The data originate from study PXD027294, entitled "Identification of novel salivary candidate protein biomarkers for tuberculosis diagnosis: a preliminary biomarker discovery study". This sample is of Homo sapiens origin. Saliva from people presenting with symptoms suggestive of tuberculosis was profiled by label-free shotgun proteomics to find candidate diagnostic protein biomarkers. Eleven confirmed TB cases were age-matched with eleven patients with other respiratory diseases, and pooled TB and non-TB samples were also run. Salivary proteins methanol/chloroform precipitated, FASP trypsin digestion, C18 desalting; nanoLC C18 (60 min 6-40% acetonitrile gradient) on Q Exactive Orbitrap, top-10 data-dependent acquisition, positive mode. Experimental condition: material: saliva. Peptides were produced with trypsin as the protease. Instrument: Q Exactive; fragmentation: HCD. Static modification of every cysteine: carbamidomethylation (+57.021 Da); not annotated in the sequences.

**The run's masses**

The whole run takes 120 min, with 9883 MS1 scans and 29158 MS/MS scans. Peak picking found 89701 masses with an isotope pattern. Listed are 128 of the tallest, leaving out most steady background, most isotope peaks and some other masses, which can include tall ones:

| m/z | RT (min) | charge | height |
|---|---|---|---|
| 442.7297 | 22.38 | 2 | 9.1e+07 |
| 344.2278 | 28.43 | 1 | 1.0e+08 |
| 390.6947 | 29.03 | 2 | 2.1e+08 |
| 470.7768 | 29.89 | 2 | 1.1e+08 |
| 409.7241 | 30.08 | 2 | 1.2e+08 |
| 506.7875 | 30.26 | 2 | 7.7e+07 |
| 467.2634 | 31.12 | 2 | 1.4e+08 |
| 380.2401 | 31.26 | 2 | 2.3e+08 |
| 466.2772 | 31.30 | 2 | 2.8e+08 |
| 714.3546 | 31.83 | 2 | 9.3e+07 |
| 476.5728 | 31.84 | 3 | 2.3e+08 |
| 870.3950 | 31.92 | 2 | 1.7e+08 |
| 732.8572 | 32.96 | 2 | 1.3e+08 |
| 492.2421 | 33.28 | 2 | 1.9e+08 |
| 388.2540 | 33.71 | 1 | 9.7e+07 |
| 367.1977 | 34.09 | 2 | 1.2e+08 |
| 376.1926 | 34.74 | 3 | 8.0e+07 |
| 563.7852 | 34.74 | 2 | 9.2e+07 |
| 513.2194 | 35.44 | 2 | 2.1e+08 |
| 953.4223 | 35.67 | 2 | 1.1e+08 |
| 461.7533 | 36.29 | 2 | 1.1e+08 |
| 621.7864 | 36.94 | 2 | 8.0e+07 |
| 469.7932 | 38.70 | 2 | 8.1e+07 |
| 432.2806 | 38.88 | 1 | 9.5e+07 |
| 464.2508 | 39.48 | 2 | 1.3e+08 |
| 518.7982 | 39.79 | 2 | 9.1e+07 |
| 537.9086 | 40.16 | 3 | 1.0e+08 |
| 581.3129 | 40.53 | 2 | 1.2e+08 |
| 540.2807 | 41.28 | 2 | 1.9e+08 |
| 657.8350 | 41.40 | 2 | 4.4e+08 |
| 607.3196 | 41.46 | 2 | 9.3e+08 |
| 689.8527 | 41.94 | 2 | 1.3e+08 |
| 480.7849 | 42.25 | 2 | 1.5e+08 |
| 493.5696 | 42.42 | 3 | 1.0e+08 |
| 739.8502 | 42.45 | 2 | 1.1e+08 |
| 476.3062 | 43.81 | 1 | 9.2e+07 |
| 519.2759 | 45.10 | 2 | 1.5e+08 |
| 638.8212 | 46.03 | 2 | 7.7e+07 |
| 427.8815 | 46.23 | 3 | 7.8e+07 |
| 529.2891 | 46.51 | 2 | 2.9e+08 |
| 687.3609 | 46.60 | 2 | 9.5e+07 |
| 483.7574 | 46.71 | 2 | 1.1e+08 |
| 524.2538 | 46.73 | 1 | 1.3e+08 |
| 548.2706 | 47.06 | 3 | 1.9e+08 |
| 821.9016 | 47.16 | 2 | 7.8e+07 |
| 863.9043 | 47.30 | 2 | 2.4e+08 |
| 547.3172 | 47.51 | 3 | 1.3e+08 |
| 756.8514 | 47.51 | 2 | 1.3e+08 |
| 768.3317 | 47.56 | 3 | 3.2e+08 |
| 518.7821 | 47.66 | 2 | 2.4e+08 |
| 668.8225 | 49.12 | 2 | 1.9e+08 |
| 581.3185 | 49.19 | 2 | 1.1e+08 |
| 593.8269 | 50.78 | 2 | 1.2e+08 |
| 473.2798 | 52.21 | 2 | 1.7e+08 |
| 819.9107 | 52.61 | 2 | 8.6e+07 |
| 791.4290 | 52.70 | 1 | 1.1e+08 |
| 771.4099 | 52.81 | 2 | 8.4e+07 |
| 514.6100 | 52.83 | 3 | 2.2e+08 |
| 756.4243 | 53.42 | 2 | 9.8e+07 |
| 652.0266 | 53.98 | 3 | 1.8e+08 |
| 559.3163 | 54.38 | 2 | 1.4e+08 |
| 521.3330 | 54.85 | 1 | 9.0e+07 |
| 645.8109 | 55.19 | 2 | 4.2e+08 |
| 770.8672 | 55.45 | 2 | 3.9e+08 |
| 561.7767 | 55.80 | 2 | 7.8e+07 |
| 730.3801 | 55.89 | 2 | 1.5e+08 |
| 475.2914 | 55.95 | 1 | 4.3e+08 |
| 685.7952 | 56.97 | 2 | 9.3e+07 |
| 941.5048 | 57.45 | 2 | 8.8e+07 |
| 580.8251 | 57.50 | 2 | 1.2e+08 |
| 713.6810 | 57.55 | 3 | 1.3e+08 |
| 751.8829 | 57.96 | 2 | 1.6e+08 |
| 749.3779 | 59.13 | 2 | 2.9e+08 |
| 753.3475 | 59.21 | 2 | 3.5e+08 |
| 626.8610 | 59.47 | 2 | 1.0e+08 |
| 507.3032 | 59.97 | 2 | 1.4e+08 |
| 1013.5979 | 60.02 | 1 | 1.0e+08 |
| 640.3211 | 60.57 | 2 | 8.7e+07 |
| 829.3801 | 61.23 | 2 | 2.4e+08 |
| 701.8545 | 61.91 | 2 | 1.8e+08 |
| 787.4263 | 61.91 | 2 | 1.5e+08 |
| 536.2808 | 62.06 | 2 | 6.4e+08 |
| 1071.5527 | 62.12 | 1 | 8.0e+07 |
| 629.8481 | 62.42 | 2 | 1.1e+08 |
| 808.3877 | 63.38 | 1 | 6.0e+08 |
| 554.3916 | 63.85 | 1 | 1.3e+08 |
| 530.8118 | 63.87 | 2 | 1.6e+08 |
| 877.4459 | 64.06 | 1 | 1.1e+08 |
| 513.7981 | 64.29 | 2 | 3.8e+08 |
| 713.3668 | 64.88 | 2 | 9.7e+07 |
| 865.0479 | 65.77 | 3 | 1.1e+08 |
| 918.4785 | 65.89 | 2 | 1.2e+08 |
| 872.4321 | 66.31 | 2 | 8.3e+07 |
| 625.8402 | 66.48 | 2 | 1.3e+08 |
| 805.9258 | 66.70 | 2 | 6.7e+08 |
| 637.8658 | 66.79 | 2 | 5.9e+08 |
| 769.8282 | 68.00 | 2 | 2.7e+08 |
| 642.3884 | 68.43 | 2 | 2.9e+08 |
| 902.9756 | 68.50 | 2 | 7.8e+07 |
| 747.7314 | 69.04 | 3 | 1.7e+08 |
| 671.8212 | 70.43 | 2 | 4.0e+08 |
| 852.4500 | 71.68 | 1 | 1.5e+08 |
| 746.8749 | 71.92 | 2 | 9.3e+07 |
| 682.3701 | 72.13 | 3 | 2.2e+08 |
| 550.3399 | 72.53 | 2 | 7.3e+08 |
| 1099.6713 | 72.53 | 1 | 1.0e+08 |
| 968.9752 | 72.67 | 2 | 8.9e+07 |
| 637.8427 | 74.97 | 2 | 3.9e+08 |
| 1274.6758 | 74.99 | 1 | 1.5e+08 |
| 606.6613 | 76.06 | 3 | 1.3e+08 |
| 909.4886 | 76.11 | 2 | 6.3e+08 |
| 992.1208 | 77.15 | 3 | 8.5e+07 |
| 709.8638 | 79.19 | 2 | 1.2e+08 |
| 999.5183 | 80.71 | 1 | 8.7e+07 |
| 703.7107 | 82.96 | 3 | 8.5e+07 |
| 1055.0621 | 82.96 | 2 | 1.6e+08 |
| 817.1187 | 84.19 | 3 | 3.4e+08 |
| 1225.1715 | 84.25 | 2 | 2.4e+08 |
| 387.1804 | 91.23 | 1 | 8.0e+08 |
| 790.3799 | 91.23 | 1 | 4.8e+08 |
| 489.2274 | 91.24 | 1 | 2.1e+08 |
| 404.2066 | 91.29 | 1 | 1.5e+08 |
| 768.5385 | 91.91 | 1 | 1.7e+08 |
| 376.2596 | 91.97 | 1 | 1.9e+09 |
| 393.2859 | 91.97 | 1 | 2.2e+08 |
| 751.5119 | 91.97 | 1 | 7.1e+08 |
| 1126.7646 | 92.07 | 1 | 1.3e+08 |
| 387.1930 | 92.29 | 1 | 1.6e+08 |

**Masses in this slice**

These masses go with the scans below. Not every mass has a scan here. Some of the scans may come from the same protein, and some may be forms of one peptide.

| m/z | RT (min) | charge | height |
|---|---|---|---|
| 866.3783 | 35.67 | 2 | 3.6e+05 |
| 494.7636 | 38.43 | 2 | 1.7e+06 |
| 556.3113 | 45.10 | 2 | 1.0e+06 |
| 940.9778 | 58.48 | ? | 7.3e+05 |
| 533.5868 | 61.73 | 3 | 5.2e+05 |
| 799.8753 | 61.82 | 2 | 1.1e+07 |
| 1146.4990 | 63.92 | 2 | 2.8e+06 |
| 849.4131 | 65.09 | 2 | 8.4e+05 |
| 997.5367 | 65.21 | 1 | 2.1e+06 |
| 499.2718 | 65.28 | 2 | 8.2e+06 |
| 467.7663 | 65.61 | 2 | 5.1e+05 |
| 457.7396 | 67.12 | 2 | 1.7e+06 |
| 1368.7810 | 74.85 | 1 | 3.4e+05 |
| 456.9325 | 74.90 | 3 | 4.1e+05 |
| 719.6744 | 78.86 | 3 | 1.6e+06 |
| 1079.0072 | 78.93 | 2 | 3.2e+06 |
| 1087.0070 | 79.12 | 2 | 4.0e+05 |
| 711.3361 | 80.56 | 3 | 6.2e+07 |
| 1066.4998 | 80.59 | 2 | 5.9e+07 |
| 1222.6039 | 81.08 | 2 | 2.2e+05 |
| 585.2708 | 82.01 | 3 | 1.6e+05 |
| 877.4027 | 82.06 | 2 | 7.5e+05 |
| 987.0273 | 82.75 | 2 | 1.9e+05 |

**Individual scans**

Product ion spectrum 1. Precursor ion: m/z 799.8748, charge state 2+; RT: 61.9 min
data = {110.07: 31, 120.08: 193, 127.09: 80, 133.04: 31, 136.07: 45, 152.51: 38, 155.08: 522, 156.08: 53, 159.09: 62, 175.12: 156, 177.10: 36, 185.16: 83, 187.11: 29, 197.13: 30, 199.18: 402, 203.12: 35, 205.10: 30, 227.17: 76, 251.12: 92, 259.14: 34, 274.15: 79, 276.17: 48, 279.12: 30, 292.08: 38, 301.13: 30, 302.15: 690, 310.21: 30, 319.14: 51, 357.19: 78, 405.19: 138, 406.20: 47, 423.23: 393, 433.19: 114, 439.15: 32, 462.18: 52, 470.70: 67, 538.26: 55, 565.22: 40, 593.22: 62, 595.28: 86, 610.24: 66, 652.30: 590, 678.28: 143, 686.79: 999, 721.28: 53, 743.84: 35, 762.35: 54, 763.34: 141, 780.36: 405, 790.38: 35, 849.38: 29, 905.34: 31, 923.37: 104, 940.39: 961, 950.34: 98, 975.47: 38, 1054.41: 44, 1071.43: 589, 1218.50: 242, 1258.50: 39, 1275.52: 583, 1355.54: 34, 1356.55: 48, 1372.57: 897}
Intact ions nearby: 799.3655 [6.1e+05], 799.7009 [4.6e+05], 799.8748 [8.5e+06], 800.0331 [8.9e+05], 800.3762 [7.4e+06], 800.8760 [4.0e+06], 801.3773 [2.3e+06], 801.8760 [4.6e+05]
Assignments: 175.12 is y1 | 276.17 is y2 | 423.23 is y3 | 538.26 is y4 | 595.28 is y5 | 652.30 is y6 | 780.36 is y7 | 940.39 is y8 | 470.70 is y8^2 | 1071.43 is y9 | 1218.50 is y10 | 1275.52 is y11 | 1372.57 is y12 | 686.79 is y12^2 | 227.17 is b2 | 259.14 is y2-NH3 | 406.20 is y3-NH3 | 762.35 is y7-H2O | 763.34 is y7-NH3 | 923.37 is y8-NH3 | 462.18 is y8-NH3^2 | 1054.41 is y9-NH3 | 1258.50 is y11-NH3 | 1355.54 is y12-NH3 | 678.28 is y12-NH3^2 | 199.18 is a2 | 127.09 is internal-PG-CO | 155.08 is internal-PG | 177.10 is internal-GF-CO | 205.10 is internal-GF | 251.12 is internal-FM-CO | 279.12 is internal-FM | 292.08 is internal-MC | 302.15 is internal-PGF | 433.19 is internal-PGFM | 439.15 is internal-FMC | 593.22 is internal-PGFMC | 721.28 is internal-PGFMCQ | 120.08 is F immonium | 133.04 is C(cam) immonium | 1356.55 is y12-NH3 isotope
ID: IIPGFMCQGGDFTR (firm)
From: Peptidyl-prolyl cis-trans isomerase A (PPIA, P62937) (or a close relative)

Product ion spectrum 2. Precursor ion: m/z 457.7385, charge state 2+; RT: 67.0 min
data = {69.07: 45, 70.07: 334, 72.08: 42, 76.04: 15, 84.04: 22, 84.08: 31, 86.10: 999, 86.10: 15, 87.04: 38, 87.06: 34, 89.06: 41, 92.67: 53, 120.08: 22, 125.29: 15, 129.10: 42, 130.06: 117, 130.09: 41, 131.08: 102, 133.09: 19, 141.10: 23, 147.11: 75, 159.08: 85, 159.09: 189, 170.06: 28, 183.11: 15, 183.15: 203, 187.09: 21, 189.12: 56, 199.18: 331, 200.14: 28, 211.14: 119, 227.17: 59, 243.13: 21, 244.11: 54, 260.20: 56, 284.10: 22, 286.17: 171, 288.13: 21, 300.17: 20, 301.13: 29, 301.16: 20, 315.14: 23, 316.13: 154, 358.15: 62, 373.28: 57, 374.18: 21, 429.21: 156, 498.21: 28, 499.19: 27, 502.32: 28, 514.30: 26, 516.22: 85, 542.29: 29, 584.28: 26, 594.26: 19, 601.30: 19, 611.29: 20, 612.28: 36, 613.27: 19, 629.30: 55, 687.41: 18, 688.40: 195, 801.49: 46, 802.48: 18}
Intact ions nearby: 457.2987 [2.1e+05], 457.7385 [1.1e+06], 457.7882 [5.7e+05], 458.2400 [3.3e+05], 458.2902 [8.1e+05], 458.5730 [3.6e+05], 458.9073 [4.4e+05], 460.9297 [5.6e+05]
Assignments: 76.04 is y1 | 189.12 is y2 | 286.17 is y3 | 159.08 is b2 | 516.22 is b5 | 629.30 is b6 | 498.21 is b5-H2O | 499.19 is b5-NH3 | 611.29 is b6-H2O | 612.28 is b6-NH3 | 131.08 is a2 | 183.15 is internal-IP-CO | 211.14 is internal-IP | 244.11 is internal-GW | 301.13 is internal-WN | 315.14 is internal-AGW | 358.15 is internal-GWN | 70.07 is P immonium | 86.10 is L/I immonium | 87.06 is N immonium | 159.09 is W immonium
ID: SAGWNIPIG (fair)
From: Serotransferrin (TF, P02787), if the peptide is right

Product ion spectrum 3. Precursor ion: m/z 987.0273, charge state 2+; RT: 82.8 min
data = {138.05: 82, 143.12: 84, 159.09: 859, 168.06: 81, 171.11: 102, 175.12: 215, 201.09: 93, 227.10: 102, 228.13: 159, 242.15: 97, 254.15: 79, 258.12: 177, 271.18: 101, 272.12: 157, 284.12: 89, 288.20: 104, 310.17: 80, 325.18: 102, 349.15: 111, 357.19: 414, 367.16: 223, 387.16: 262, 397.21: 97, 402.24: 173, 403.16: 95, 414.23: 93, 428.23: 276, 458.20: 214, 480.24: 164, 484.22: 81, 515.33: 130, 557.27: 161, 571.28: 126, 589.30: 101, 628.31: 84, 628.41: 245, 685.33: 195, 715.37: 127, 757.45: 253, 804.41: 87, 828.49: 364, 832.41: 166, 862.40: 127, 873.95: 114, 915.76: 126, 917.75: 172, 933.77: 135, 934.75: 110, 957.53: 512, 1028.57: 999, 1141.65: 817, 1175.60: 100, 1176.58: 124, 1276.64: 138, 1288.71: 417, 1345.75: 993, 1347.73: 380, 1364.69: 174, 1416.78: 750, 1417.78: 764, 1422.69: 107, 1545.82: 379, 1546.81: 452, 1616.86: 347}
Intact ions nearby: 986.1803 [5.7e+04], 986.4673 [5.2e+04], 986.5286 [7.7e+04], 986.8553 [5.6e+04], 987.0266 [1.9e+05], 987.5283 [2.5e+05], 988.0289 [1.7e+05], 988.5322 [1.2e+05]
Assignments: 175.12 is y1 | 288.20 is y2 | 402.24 is y3 | 515.33 is y4 | 628.41 is y5 | 757.45 is y6 | 828.49 is y7 | 957.53 is y8 | 1028.57 is y9 | 1141.65 is y10 | 1288.71 is y11 | 1345.75 is y12 | 1416.78 is y13 | 1545.82 is y14 | 1616.86 is y15 | 171.11 is b2 | 357.19 is b3 | 428.23 is b4 | 557.27 is b5 | 628.31 is b6 | 685.33 is b7 | 832.41 is b8 | 271.18 is y2-NH3 | 143.12 is a2 | 201.09 is internal-AE | 228.13 is internal-LN | 258.12 is internal-WA | 272.12 is internal-AEA | 387.16 is internal-WAE | 458.20 is internal-WAEA | 159.09 is W immonium | 1417.78 is y13 isotope | 1546.81 is y14 isotope
ID: AVWAEAGFLAEAELLNLR (firm)
From: Transketolase (TKT, P29401)

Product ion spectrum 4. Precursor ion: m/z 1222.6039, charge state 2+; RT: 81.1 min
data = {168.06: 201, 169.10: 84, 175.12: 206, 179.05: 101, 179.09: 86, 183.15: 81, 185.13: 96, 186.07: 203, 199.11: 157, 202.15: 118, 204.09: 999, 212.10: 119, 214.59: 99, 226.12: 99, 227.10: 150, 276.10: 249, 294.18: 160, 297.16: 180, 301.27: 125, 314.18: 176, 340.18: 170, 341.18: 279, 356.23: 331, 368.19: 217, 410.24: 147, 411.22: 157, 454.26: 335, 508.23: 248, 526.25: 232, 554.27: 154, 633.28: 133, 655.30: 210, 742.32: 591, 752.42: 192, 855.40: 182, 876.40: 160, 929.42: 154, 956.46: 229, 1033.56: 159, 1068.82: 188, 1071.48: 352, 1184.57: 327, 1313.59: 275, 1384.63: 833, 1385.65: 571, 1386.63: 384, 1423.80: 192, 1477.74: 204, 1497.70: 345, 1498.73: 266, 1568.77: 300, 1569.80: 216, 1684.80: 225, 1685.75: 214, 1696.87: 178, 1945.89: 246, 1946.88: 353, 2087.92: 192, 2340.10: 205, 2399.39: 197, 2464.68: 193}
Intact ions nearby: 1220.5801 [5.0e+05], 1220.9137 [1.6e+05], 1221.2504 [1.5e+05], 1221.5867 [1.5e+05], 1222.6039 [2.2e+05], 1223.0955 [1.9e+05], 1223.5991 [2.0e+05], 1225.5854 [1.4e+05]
Assignments: 526.25 is y4 | 655.30 is y5 | 742.32 is y6 | 855.40 is y7 | 956.46 is y8 | 1071.48 is y9 | 1184.57 is y10 | 1313.59 is y11 | 1384.63 is y12 | 1497.70 is y13 | 1568.77 is y14 | 185.13 is b2 | 508.23 is y4-H2O
ID: LAKTAFDEAIAELDTLSEESYK (firm)
From: 14-3-3 protein zeta/delta (YWHAZ, P63104)

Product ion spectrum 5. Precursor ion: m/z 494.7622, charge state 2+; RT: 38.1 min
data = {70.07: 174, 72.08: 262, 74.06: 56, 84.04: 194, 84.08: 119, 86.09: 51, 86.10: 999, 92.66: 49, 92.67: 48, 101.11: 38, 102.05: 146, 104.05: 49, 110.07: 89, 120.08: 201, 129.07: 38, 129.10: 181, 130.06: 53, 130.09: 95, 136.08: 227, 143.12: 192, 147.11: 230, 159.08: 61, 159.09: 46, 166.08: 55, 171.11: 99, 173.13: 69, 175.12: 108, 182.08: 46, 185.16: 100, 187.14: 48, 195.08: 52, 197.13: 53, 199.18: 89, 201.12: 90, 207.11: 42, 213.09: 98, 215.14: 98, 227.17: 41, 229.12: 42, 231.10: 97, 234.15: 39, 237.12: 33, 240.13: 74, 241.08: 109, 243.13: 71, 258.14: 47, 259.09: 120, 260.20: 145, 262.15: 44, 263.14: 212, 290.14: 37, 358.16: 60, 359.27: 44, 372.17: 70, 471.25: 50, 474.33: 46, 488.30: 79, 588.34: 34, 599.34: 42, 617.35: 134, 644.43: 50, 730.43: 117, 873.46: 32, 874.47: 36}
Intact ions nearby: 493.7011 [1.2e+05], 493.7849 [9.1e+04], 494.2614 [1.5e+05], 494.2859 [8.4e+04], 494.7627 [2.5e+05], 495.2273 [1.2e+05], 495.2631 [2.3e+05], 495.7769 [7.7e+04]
Assignments: 147.11 is y1 | 260.20 is y2 | 359.27 is y3 | 488.30 is y4 | 617.35 is y5 | 730.43 is y6 | 259.09 is b2 | 372.17 is b3 | 129.10 is y1-H2O | 130.09 is y1-NH3 | 599.34 is y5-H2O | 241.08 is b2-H2O | 102.05 is a1 | 231.10 is a2 | 201.12 is internal-EV-CO | 215.14 is internal-EL-CO | 229.12 is internal-EV | 243.13 is internal-EL | 358.16 is internal-EEV | 471.25 is internal-LEEV | 72.08 is V immonium | 84.04 is E-H2O immonium | 84.08 is K-NH3 immonium | 86.10 is L/I immonium | 101.11 is K immonium
ID: EELEEVIK (firm)
From: Proteasome subunit alpha type-5 (PSMA5, P28066)

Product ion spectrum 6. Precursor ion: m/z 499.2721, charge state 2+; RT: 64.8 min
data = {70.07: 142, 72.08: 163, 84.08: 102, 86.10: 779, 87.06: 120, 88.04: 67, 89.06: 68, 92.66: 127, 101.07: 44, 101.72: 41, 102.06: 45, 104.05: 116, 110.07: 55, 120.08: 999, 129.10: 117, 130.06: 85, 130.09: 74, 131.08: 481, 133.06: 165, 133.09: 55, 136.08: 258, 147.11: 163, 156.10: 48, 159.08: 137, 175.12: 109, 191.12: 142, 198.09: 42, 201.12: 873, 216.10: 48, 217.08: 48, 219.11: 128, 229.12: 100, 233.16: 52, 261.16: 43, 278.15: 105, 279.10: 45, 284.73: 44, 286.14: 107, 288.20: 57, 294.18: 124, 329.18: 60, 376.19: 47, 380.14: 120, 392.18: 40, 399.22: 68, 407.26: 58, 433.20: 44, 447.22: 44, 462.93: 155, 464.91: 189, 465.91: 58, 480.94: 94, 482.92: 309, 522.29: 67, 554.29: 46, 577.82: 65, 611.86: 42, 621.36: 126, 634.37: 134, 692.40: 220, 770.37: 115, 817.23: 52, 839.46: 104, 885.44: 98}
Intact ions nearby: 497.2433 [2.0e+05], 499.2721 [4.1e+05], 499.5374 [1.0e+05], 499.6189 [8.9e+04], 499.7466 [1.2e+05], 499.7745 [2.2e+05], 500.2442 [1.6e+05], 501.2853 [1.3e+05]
Assignments: 147.11 is y1 | 294.18 is y2 | 407.26 is y3 | 522.29 is y4 | 621.36 is y5 | 692.40 is y6 | 839.46 is y7 | 159.08 is b2 | 129.10 is y1-H2O | 130.09 is y1-NH3 | 131.08 is a2 | 278.15 is a3 | 191.12 is internal-AF-CO | 201.12 is internal-DL-CO | 219.11 is internal-AF | 229.12 is internal-DL | 233.16 is internal-LF-CO | 261.16 is internal-LF | 286.14 is internal-AVD | 376.19 is internal-DLF | 399.22 is internal-AVDL | 433.20 is internal-FAVD | 72.08 is V immonium | 84.08 is K-NH3 immonium | 86.10 is L/I immonium | 88.04 is D immonium | 120.08 is F immonium
ID: SAFAVDLFK (firm)
From: Serpin B5 (SERPINB5, P36952)

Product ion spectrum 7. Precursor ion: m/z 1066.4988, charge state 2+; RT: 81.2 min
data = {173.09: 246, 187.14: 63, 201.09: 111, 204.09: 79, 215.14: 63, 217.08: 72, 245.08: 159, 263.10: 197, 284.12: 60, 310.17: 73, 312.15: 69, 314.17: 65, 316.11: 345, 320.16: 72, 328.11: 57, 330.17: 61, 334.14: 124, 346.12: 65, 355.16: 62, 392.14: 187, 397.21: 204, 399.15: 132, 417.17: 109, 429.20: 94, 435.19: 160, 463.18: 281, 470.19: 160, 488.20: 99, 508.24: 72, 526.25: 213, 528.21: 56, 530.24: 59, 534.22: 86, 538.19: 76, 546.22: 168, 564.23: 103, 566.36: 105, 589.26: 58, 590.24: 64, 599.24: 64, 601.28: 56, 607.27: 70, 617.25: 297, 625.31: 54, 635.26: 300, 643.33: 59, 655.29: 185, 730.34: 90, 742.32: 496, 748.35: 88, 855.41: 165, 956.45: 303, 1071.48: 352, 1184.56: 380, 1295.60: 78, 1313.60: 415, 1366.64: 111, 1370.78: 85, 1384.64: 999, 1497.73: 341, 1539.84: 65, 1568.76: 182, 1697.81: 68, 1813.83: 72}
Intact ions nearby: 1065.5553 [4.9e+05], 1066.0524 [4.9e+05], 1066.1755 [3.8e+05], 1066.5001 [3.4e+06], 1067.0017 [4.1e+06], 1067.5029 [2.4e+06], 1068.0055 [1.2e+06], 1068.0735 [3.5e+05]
Against scan 4, this peptide measures about 312.21 Da lighter. Shared peaks include that scan's y7, y8, y9, y10, y11, y12, y13 and y14.
Assignments: 310.17 is y2 | 397.21 is y3 | 526.25 is y4 | 655.29 is y5 | 742.32 is y6 | 855.41 is y7 | 956.45 is y8 | 1071.48 is y9 | 1184.56 is y10 | 1313.60 is y11 | 1384.64 is y12 | 1497.73 is y13 | 1568.76 is y14 | 1697.81 is y15 | 173.09 is b2 | 320.16 is b3 | 435.19 is b4 | 564.23 is b5 | 635.26 is b6 | 748.35 is b7 | 508.24 is y4-H2O | 1295.60 is y11-H2O | 1366.64 is y12-H2O | 546.22 is b5-H2O | 617.25 is b6-H2O | 730.34 is b7-H2O | 607.27 is a6 | 187.14 is internal-TL-CO | 201.09 is internal-EA | 215.14 is internal-TL | 217.08 is internal-DT | 245.08 is internal-DE | 263.10 is internal-FD | 312.15 is internal-LDT-H2O | 314.17 is internal-EAI | 316.11 is internal-DEA | 328.11 is internal-SEE-H2O | 330.17 is internal-LDT | 334.14 is internal-AFD | 346.12 is internal-SEE | 392.14 is internal-FDE | 429.20 is internal-DEAI | 463.18 is internal-AFDE
ID: TAFDEAIAELDTLSEESYK (firm)
From: 14-3-3 protein zeta/delta (YWHAZ, P63104)

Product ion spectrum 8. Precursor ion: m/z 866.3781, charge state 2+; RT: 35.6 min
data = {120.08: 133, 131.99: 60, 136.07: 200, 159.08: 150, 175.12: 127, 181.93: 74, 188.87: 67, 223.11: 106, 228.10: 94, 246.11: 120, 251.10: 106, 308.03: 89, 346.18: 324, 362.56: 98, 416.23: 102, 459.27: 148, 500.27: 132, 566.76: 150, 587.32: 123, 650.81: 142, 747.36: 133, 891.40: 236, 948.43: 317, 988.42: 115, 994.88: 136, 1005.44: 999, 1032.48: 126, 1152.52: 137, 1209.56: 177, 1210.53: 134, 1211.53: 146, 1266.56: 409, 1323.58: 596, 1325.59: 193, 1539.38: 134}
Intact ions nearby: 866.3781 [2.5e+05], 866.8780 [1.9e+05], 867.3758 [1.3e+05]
Assignments: 175.12 is y1 | 346.18 is y4 | 459.27 is y5 | 587.32 is y6 | 747.36 is y7 | 891.40 is y9 | 948.43 is y10 | 1005.44 is y11 | 1152.52 is y12 | 1266.56 is y14 | 1323.58 is y15 | 159.08 is b2 | 246.11 is b3 | 988.42 is y11-NH3 | 228.10 is b3-H2O | 223.11 is internal-SY-CO | 251.10 is internal-SY | 120.08 is F immonium | 136.07 is Y immonium
ID: SASYGGGFGGGSCQLGGGR (firm)
From: Keratin, type I cytoskeletal 13 (KRT13, P13646) (or a close relative), a common contaminant

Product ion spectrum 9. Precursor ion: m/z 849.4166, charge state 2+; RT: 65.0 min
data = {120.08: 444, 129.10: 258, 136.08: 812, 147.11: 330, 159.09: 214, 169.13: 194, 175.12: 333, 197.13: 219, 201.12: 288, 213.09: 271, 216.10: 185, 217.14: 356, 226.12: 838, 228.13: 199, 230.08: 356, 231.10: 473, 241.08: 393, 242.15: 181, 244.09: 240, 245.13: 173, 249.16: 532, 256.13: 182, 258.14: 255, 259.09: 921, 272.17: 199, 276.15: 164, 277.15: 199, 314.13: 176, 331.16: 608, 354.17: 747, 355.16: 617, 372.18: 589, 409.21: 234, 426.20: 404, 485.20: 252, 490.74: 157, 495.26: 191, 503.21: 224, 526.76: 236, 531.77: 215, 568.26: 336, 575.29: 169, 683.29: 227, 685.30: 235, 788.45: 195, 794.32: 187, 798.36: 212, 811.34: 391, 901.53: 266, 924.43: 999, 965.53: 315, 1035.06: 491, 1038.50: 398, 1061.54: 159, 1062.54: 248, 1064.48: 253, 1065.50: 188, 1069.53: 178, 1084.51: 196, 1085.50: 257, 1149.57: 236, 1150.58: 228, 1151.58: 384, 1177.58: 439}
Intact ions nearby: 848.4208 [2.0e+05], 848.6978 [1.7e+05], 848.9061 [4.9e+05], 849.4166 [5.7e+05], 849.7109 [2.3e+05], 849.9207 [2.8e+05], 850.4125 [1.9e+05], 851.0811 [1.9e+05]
Assignments: 147.11 is y1 | 276.15 is y2 | 568.26 is y4 | 683.29 is y5 | 811.34 is y6 | 924.43 is y7 | 259.09 is b2 | 372.18 is b3 | 503.21 is b4 | 129.10 is y1-H2O | 258.14 is y2-H2O | 794.32 is y6-NH3 | 1062.54 is y8-H2O | 531.77 is y8-H2O^2 | 241.08 is b2-H2O | 354.17 is b3-H2O | 485.20 is b4-H2O | 231.10 is a2 | 136.08 is Y immonium
ID: EELMLRLQDYEEK as its M+2 isotope (firm)
From: Ezrin (EZR, P15311)

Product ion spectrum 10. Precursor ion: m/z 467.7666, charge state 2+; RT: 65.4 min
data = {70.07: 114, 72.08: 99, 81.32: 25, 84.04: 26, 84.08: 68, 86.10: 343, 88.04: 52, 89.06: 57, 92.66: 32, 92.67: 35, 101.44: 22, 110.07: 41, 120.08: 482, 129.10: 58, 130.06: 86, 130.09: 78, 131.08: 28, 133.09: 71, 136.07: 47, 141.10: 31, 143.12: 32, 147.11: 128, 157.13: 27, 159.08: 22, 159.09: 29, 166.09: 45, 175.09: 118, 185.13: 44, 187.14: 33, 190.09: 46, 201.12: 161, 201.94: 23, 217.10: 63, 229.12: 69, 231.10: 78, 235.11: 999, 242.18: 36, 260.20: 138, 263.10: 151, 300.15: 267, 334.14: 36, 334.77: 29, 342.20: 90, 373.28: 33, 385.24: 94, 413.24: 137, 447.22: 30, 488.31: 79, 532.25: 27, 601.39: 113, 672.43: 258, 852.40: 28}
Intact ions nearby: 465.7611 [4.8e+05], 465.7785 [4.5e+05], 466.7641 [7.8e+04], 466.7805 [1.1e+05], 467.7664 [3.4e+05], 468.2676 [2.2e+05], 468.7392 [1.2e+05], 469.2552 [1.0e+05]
Assignments: 147.11 is y1 | 260.20 is y2 | 373.28 is y3 | 488.31 is y4 | 601.39 is y5 | 672.43 is y6 | 263.10 is b2 | 334.14 is b3 | 447.22 is b4 | 129.10 is y1-H2O | 130.09 is y1-NH3 | 242.18 is y2-H2O | 88.04 is a1 | 235.11 is a2 | 157.13 is internal-AI-CO | 185.13 is internal-AI | 201.12 is internal-ID-CO | 229.12 is internal-ID | 300.15 is internal-AID | 342.20 is internal-IDI | 413.24 is internal-AIDI | 84.08 is K-NH3 immonium | 86.10 is L/I immonium | 120.08 is F immonium
ID: DFAIDIIK (firm)
From: Inorganic pyrophosphatase (PPA1, Q15181)

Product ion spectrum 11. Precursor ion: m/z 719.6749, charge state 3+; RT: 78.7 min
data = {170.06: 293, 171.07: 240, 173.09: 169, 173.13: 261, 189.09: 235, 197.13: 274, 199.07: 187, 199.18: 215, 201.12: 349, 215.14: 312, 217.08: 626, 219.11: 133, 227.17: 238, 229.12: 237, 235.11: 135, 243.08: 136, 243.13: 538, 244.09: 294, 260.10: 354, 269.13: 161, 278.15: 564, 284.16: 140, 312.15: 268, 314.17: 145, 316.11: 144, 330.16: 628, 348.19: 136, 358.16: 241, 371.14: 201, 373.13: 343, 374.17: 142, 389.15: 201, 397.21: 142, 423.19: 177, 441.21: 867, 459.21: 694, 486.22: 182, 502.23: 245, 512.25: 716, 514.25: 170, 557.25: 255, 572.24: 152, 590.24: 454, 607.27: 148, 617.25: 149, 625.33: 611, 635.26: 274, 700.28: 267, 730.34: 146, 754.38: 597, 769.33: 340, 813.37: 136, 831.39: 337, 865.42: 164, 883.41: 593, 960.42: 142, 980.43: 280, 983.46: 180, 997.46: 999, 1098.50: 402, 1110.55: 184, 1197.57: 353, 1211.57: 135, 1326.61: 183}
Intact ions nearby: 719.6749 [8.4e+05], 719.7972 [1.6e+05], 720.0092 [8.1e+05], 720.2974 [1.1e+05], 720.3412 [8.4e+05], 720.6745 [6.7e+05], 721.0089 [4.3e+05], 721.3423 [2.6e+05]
Assignments: 278.15 is y2 | 441.21 is y3 | 512.25 is y4 | 625.33 is y5 | 754.38 is y6 | 883.41 is y7 | 997.46 is y8 | 1110.55 is y9 | 1197.57 is y10 | 1326.61 is y11 | 217.08 is b2 | 330.16 is b3 | 459.21 is b4 | 590.24 is b5 | 831.39 is b7 | 960.42 is b8 | 865.42 is y7-H2O | 980.43 is y8-NH3 | 199.07 is b2-H2O | 312.15 is b3-H2O | 572.24 is b5-H2O | 700.28 is b6-H2O | 813.37 is b7-H2O | 189.09 is a2 | 173.13 is internal-SL-CO | 201.12 is internal-SL | 215.14 is internal-LE-CO | 229.12 is internal-DL | 235.11 is internal-AY | 243.13 is internal-LE | 244.09 is internal-NE | 260.10 is internal-MQ | 314.17 is internal-ELA | 348.19 is internal-LAY | 358.16 is internal-DLE | 371.14 is internal-EMQ-H2O | 373.13 is internal-NEE | 374.17 is internal-LEM | 389.15 is internal-EMQ | 486.22 is internal-LNEE | 502.23 is internal-LEMQ
ID: TDLEMQIESLNEELAYMK (firm)
From: Keratin, type I cytoskeletal 13 (KRT13, P13646) (or a close relative), a common contaminant

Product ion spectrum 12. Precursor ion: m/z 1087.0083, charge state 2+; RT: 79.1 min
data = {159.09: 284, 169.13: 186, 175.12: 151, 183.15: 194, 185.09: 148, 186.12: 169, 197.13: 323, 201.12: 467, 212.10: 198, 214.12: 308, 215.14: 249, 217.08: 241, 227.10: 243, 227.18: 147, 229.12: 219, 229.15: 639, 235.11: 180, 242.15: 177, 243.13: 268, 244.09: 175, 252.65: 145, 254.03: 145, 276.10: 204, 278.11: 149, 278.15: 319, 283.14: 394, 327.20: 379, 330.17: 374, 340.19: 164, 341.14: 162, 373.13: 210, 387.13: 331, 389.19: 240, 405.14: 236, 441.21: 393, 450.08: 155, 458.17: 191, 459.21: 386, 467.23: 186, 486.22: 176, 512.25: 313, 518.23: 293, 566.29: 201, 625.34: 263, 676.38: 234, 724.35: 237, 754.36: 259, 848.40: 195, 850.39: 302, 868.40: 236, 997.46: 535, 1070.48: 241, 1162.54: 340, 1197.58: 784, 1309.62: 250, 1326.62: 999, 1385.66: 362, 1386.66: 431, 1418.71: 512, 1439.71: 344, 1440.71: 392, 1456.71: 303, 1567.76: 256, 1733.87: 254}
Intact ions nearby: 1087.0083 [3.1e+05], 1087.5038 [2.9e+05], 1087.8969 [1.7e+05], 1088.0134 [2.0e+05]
Relative to scan 11, the neutral mass is about 16.00 Da heavier. The peaks in common include scan 11's b4, y2, y3, y4, y5, y8, y10 and y11.
Assignments: 278.15 is y2 | 441.21 is y3 | 512.25 is y4 | 625.34 is y5 | 997.46 is y8 | 1197.58 is y10 | 1326.62 is y11 | 1439.71 is y12 | 1567.76 is y13 | 217.08 is b2 | 330.17 is b3 | 459.21 is b4 | 373.13 is internal-NEE | 387.13 is internal-EM(+15.99)Q-H2O | 389.19 is internal-M(+15.99)QI | 405.14 is internal-EM(+15.99)Q | 518.23 is internal-LEM(+15.99)Q | 1440.71 is y12 isotope
ID: TDLEM(+15.99)QIESLNEELAYMK (firm)
From: Keratin, type I cytoskeletal 13 (KRT13, P13646) (or a close relative), a common contaminant

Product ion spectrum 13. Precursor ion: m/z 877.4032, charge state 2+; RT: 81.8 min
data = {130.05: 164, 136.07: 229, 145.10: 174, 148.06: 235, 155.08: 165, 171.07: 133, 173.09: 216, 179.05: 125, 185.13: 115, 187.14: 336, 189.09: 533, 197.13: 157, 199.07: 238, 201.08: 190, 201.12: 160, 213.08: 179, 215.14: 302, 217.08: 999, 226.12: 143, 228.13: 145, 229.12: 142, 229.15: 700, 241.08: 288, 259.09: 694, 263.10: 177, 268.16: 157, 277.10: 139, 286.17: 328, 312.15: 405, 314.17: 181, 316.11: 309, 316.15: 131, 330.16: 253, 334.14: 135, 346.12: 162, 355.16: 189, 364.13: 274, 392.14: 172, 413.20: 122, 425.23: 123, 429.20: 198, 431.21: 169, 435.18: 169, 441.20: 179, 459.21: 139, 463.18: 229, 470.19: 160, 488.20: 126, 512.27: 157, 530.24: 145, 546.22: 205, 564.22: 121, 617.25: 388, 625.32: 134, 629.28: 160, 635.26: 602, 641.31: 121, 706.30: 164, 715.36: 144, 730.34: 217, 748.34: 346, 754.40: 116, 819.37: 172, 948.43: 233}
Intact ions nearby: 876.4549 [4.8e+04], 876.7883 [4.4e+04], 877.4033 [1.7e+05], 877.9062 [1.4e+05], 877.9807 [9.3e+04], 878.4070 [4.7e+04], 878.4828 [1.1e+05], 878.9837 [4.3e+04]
Compared with scan 7, the neutral mass is about 378.19 Da lighter. The peaks in common include scan 7's b2, b4, b5, b6 and b7. Shifted by that mass: that scan's y4 to 148.06 (y1 here), y5 to 277.10 (y2 here), y6 to 364.13 (y3 here).
Assignments: 148.06 is y1 | 277.10 is y2 | 364.13 is y3 | 173.09 is b2 | 435.18 is b4 | 564.22 is b5 | 635.26 is b6 | 748.34 is b7 | 819.37 is b8 | 948.43 is b9 | 130.05 is y1-H2O | 259.09 is y2-H2O | 346.12 is y3-H2O | 459.21 is y4-H2O | 155.08 is b2-H2O | 546.22 is b5-H2O | 617.25 is b6-H2O | 730.34 is b7-H2O | 145.10 is a2 | 312.15 is internal-LDT-H2O | 314.17 is internal-EAI | 316.11 is internal-DEA | 330.16 is internal-LDT | 334.14 is internal-AFD | 392.14 is internal-FDE | 429.20 is internal-DEAI | 431.21 is internal-TLSE | 463.18 is internal-AFDE
ID: TAFDEAIAELDTLSEE (firm)
From: 14-3-3 protein zeta/delta (YWHAZ, P63104)

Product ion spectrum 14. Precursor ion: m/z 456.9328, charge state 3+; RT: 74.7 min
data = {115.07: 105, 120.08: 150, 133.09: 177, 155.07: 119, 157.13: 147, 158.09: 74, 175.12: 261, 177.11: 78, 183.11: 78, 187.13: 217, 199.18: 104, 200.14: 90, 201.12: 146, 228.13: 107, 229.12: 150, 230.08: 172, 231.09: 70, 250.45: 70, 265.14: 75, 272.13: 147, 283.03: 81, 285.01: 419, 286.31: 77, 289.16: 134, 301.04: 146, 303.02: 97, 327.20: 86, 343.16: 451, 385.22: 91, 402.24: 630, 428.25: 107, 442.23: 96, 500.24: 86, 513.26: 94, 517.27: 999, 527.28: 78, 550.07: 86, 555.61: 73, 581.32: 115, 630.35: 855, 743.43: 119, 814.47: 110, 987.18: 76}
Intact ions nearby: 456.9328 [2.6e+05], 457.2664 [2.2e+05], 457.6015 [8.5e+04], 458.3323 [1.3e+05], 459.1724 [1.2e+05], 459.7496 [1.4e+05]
Assignments: 175.12 is y1 | 289.16 is y2 | 402.24 is y3 | 517.27 is y4 | 630.35 is y5 | 743.43 is y6 | 814.47 is y7 | 229.12 is b2 | 343.16 is b3 | 158.09 is y1-NH3 | 272.13 is y2-NH3 | 385.22 is y3-NH3 | 500.24 is y4-NH3 | 201.12 is a2 | 200.14 is internal-NL-CO | 228.13 is internal-NL | 230.08 is internal-DN | 442.23 is internal-DNLV
ID: LDNLVAILDINR (firm)
From: Transketolase (TKT, P29401)

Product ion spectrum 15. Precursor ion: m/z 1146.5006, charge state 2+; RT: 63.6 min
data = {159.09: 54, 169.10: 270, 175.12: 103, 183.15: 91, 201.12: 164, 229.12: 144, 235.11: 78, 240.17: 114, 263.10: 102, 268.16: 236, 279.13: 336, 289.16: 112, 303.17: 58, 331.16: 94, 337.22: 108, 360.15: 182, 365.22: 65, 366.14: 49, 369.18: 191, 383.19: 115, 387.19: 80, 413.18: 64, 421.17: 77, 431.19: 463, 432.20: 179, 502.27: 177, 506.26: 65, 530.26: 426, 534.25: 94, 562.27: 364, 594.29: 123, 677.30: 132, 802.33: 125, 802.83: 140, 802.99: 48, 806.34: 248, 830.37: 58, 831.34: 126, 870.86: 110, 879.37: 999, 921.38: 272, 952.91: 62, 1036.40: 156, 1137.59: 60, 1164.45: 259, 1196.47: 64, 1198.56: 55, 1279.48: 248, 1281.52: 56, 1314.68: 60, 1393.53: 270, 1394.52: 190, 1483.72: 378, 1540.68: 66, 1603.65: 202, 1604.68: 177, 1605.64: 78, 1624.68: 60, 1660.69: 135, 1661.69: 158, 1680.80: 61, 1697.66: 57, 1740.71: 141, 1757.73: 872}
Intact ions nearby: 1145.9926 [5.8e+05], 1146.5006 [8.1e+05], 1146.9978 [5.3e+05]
Assignments: 175.12 is y1 | 289.16 is y2 | 562.27 is y4 | 677.30 is y5 | 806.34 is y6 | 921.38 is y7 | 1036.40 is y8 | 1164.45 is y9 | 1279.48 is y10 | 1393.53 is y11 | 1603.65 is y13 | 802.33 is y13^2 | 1660.69 is y14 | 1757.73 is y15 | 879.37 is y15^2 | 952.91 is y16^2 | 229.12 is b2 | 387.19 is b4 | 534.25 is b5 | 1740.71 is y15-NH3 | 870.86 is y15-NH3^2 | 369.18 is b4-H2O | 201.12 is a2 | 268.16 is internal-GPL | 365.22 is internal-PGPL | 594.29 is internal-PGPLND | 802.83 is y13^2 isotope | 1661.69 is y14 isotope
ID: DLTGFPGPLNDQDN(+0.98)EDCINR as its M+1 isotope (good)
From: Alpha-2-macroglobulin (A2M, P01023)

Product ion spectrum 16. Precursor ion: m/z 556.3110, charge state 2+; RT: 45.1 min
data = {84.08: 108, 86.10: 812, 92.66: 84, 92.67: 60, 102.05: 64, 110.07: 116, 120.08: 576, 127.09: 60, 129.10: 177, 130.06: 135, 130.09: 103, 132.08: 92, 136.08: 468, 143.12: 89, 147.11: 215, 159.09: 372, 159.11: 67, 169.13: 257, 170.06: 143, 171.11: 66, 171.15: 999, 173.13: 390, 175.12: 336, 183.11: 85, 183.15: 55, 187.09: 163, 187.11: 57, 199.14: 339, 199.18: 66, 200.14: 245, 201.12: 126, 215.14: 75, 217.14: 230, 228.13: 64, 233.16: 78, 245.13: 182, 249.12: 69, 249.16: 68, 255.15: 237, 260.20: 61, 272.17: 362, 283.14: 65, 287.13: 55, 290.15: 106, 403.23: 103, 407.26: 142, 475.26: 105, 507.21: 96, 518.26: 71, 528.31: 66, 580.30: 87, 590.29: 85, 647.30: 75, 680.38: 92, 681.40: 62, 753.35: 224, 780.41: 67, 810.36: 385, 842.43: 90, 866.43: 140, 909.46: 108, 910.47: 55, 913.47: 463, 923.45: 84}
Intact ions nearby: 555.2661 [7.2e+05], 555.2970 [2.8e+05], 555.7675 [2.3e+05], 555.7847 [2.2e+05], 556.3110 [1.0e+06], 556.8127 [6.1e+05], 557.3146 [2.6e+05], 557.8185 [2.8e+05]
Assignments: 147.11 is y1 | 260.20 is y2 | 407.26 is y3 | 842.43 is y7 | 913.47 is y8 | 199.14 is b2 | 129.10 is y1-H2O | 130.09 is y1-NH3 | 171.15 is a2 | 228.13 is internal-VAG | 84.08 is K-NH3 immonium | 86.10 is L/I immonium | 120.08 is F immonium | 136.08 is Y immonium
ID: VVAGTNYFIK (firm)
From: Cystatin-B (CSTB, P04080)

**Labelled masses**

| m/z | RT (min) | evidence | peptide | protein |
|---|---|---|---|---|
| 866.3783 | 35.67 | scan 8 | SASYGGGFGGGSCQLGGGR | KRT13 (or a close relative), a contaminant |
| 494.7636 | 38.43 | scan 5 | EELEEVIK | PSMA5 |
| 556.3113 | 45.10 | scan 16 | VVAGTNYFIK | CSTB |
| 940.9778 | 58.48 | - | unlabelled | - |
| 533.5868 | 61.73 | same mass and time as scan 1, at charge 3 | IIPGFMCQGGDFTR | PPIA (or a close relative) |
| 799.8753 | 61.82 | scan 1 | IIPGFMCQGGDFTR | PPIA (or a close relative) |
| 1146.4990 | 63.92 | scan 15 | DLTGFPGPLNDQDN(+0.98)EDCINR as its M+1 isotope | A2M |
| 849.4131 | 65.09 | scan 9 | EELMLRLQDYEEK as its M+2 isotope | EZR |
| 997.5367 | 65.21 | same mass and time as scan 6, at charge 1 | SAFAVDLFK | SERPINB5 |
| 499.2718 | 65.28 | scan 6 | SAFAVDLFK | SERPINB5 |
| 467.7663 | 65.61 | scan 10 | DFAIDIIK | PPA1 |
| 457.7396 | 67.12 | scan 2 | SAGWNIPIG (uncertain) | TF, if the peptide is right |
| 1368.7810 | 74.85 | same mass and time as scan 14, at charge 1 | LDNLVAILDINR | TKT |
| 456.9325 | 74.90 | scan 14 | LDNLVAILDINR | TKT |
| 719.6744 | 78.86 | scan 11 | TDLEMQIESLNEELAYMK | KRT13 (or a close relative), a contaminant |
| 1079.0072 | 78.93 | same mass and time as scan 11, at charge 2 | TDLEMQIESLNEELAYMK | KRT13 (or a close relative), a contaminant |
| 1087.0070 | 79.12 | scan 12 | TDLEM(+15.99)QIESLNEELAYMK | KRT13 (or a close relative), a contaminant |
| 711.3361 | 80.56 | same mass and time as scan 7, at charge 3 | TAFDEAIAELDTLSEESYK | YWHAZ |
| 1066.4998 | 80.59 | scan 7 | TAFDEAIAELDTLSEESYK | YWHAZ |
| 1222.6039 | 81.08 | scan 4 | LAKTAFDEAIAELDTLSEESYK | YWHAZ |
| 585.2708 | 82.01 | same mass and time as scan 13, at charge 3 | TAFDEAIAELDTLSEE | YWHAZ |
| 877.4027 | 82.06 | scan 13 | TAFDEAIAELDTLSEE | YWHAZ |
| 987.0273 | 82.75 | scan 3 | AVWAEAGFLAEAELLNLR | TKT |

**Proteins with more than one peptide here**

- Scans 3 and 14: 2 peptides of Transketolase (TKT, P29401). These scans cover residues 84-101 and 175-186 of its 623 residues.
- Scans 4, 7 and 13: 3 peptides of 14-3-3 protein zeta/delta (YWHAZ, P63104). These scans cover residues 191-212 of its 245 residues.
- Scans 8, 11 and 12: 2 peptides of Keratin, type I cytoskeletal 13 (KRT13, P13646), a common contaminant. These scans cover residues 9-27 and 223-240 of its 458 residues. 1 of the peptides could also come from a close relative.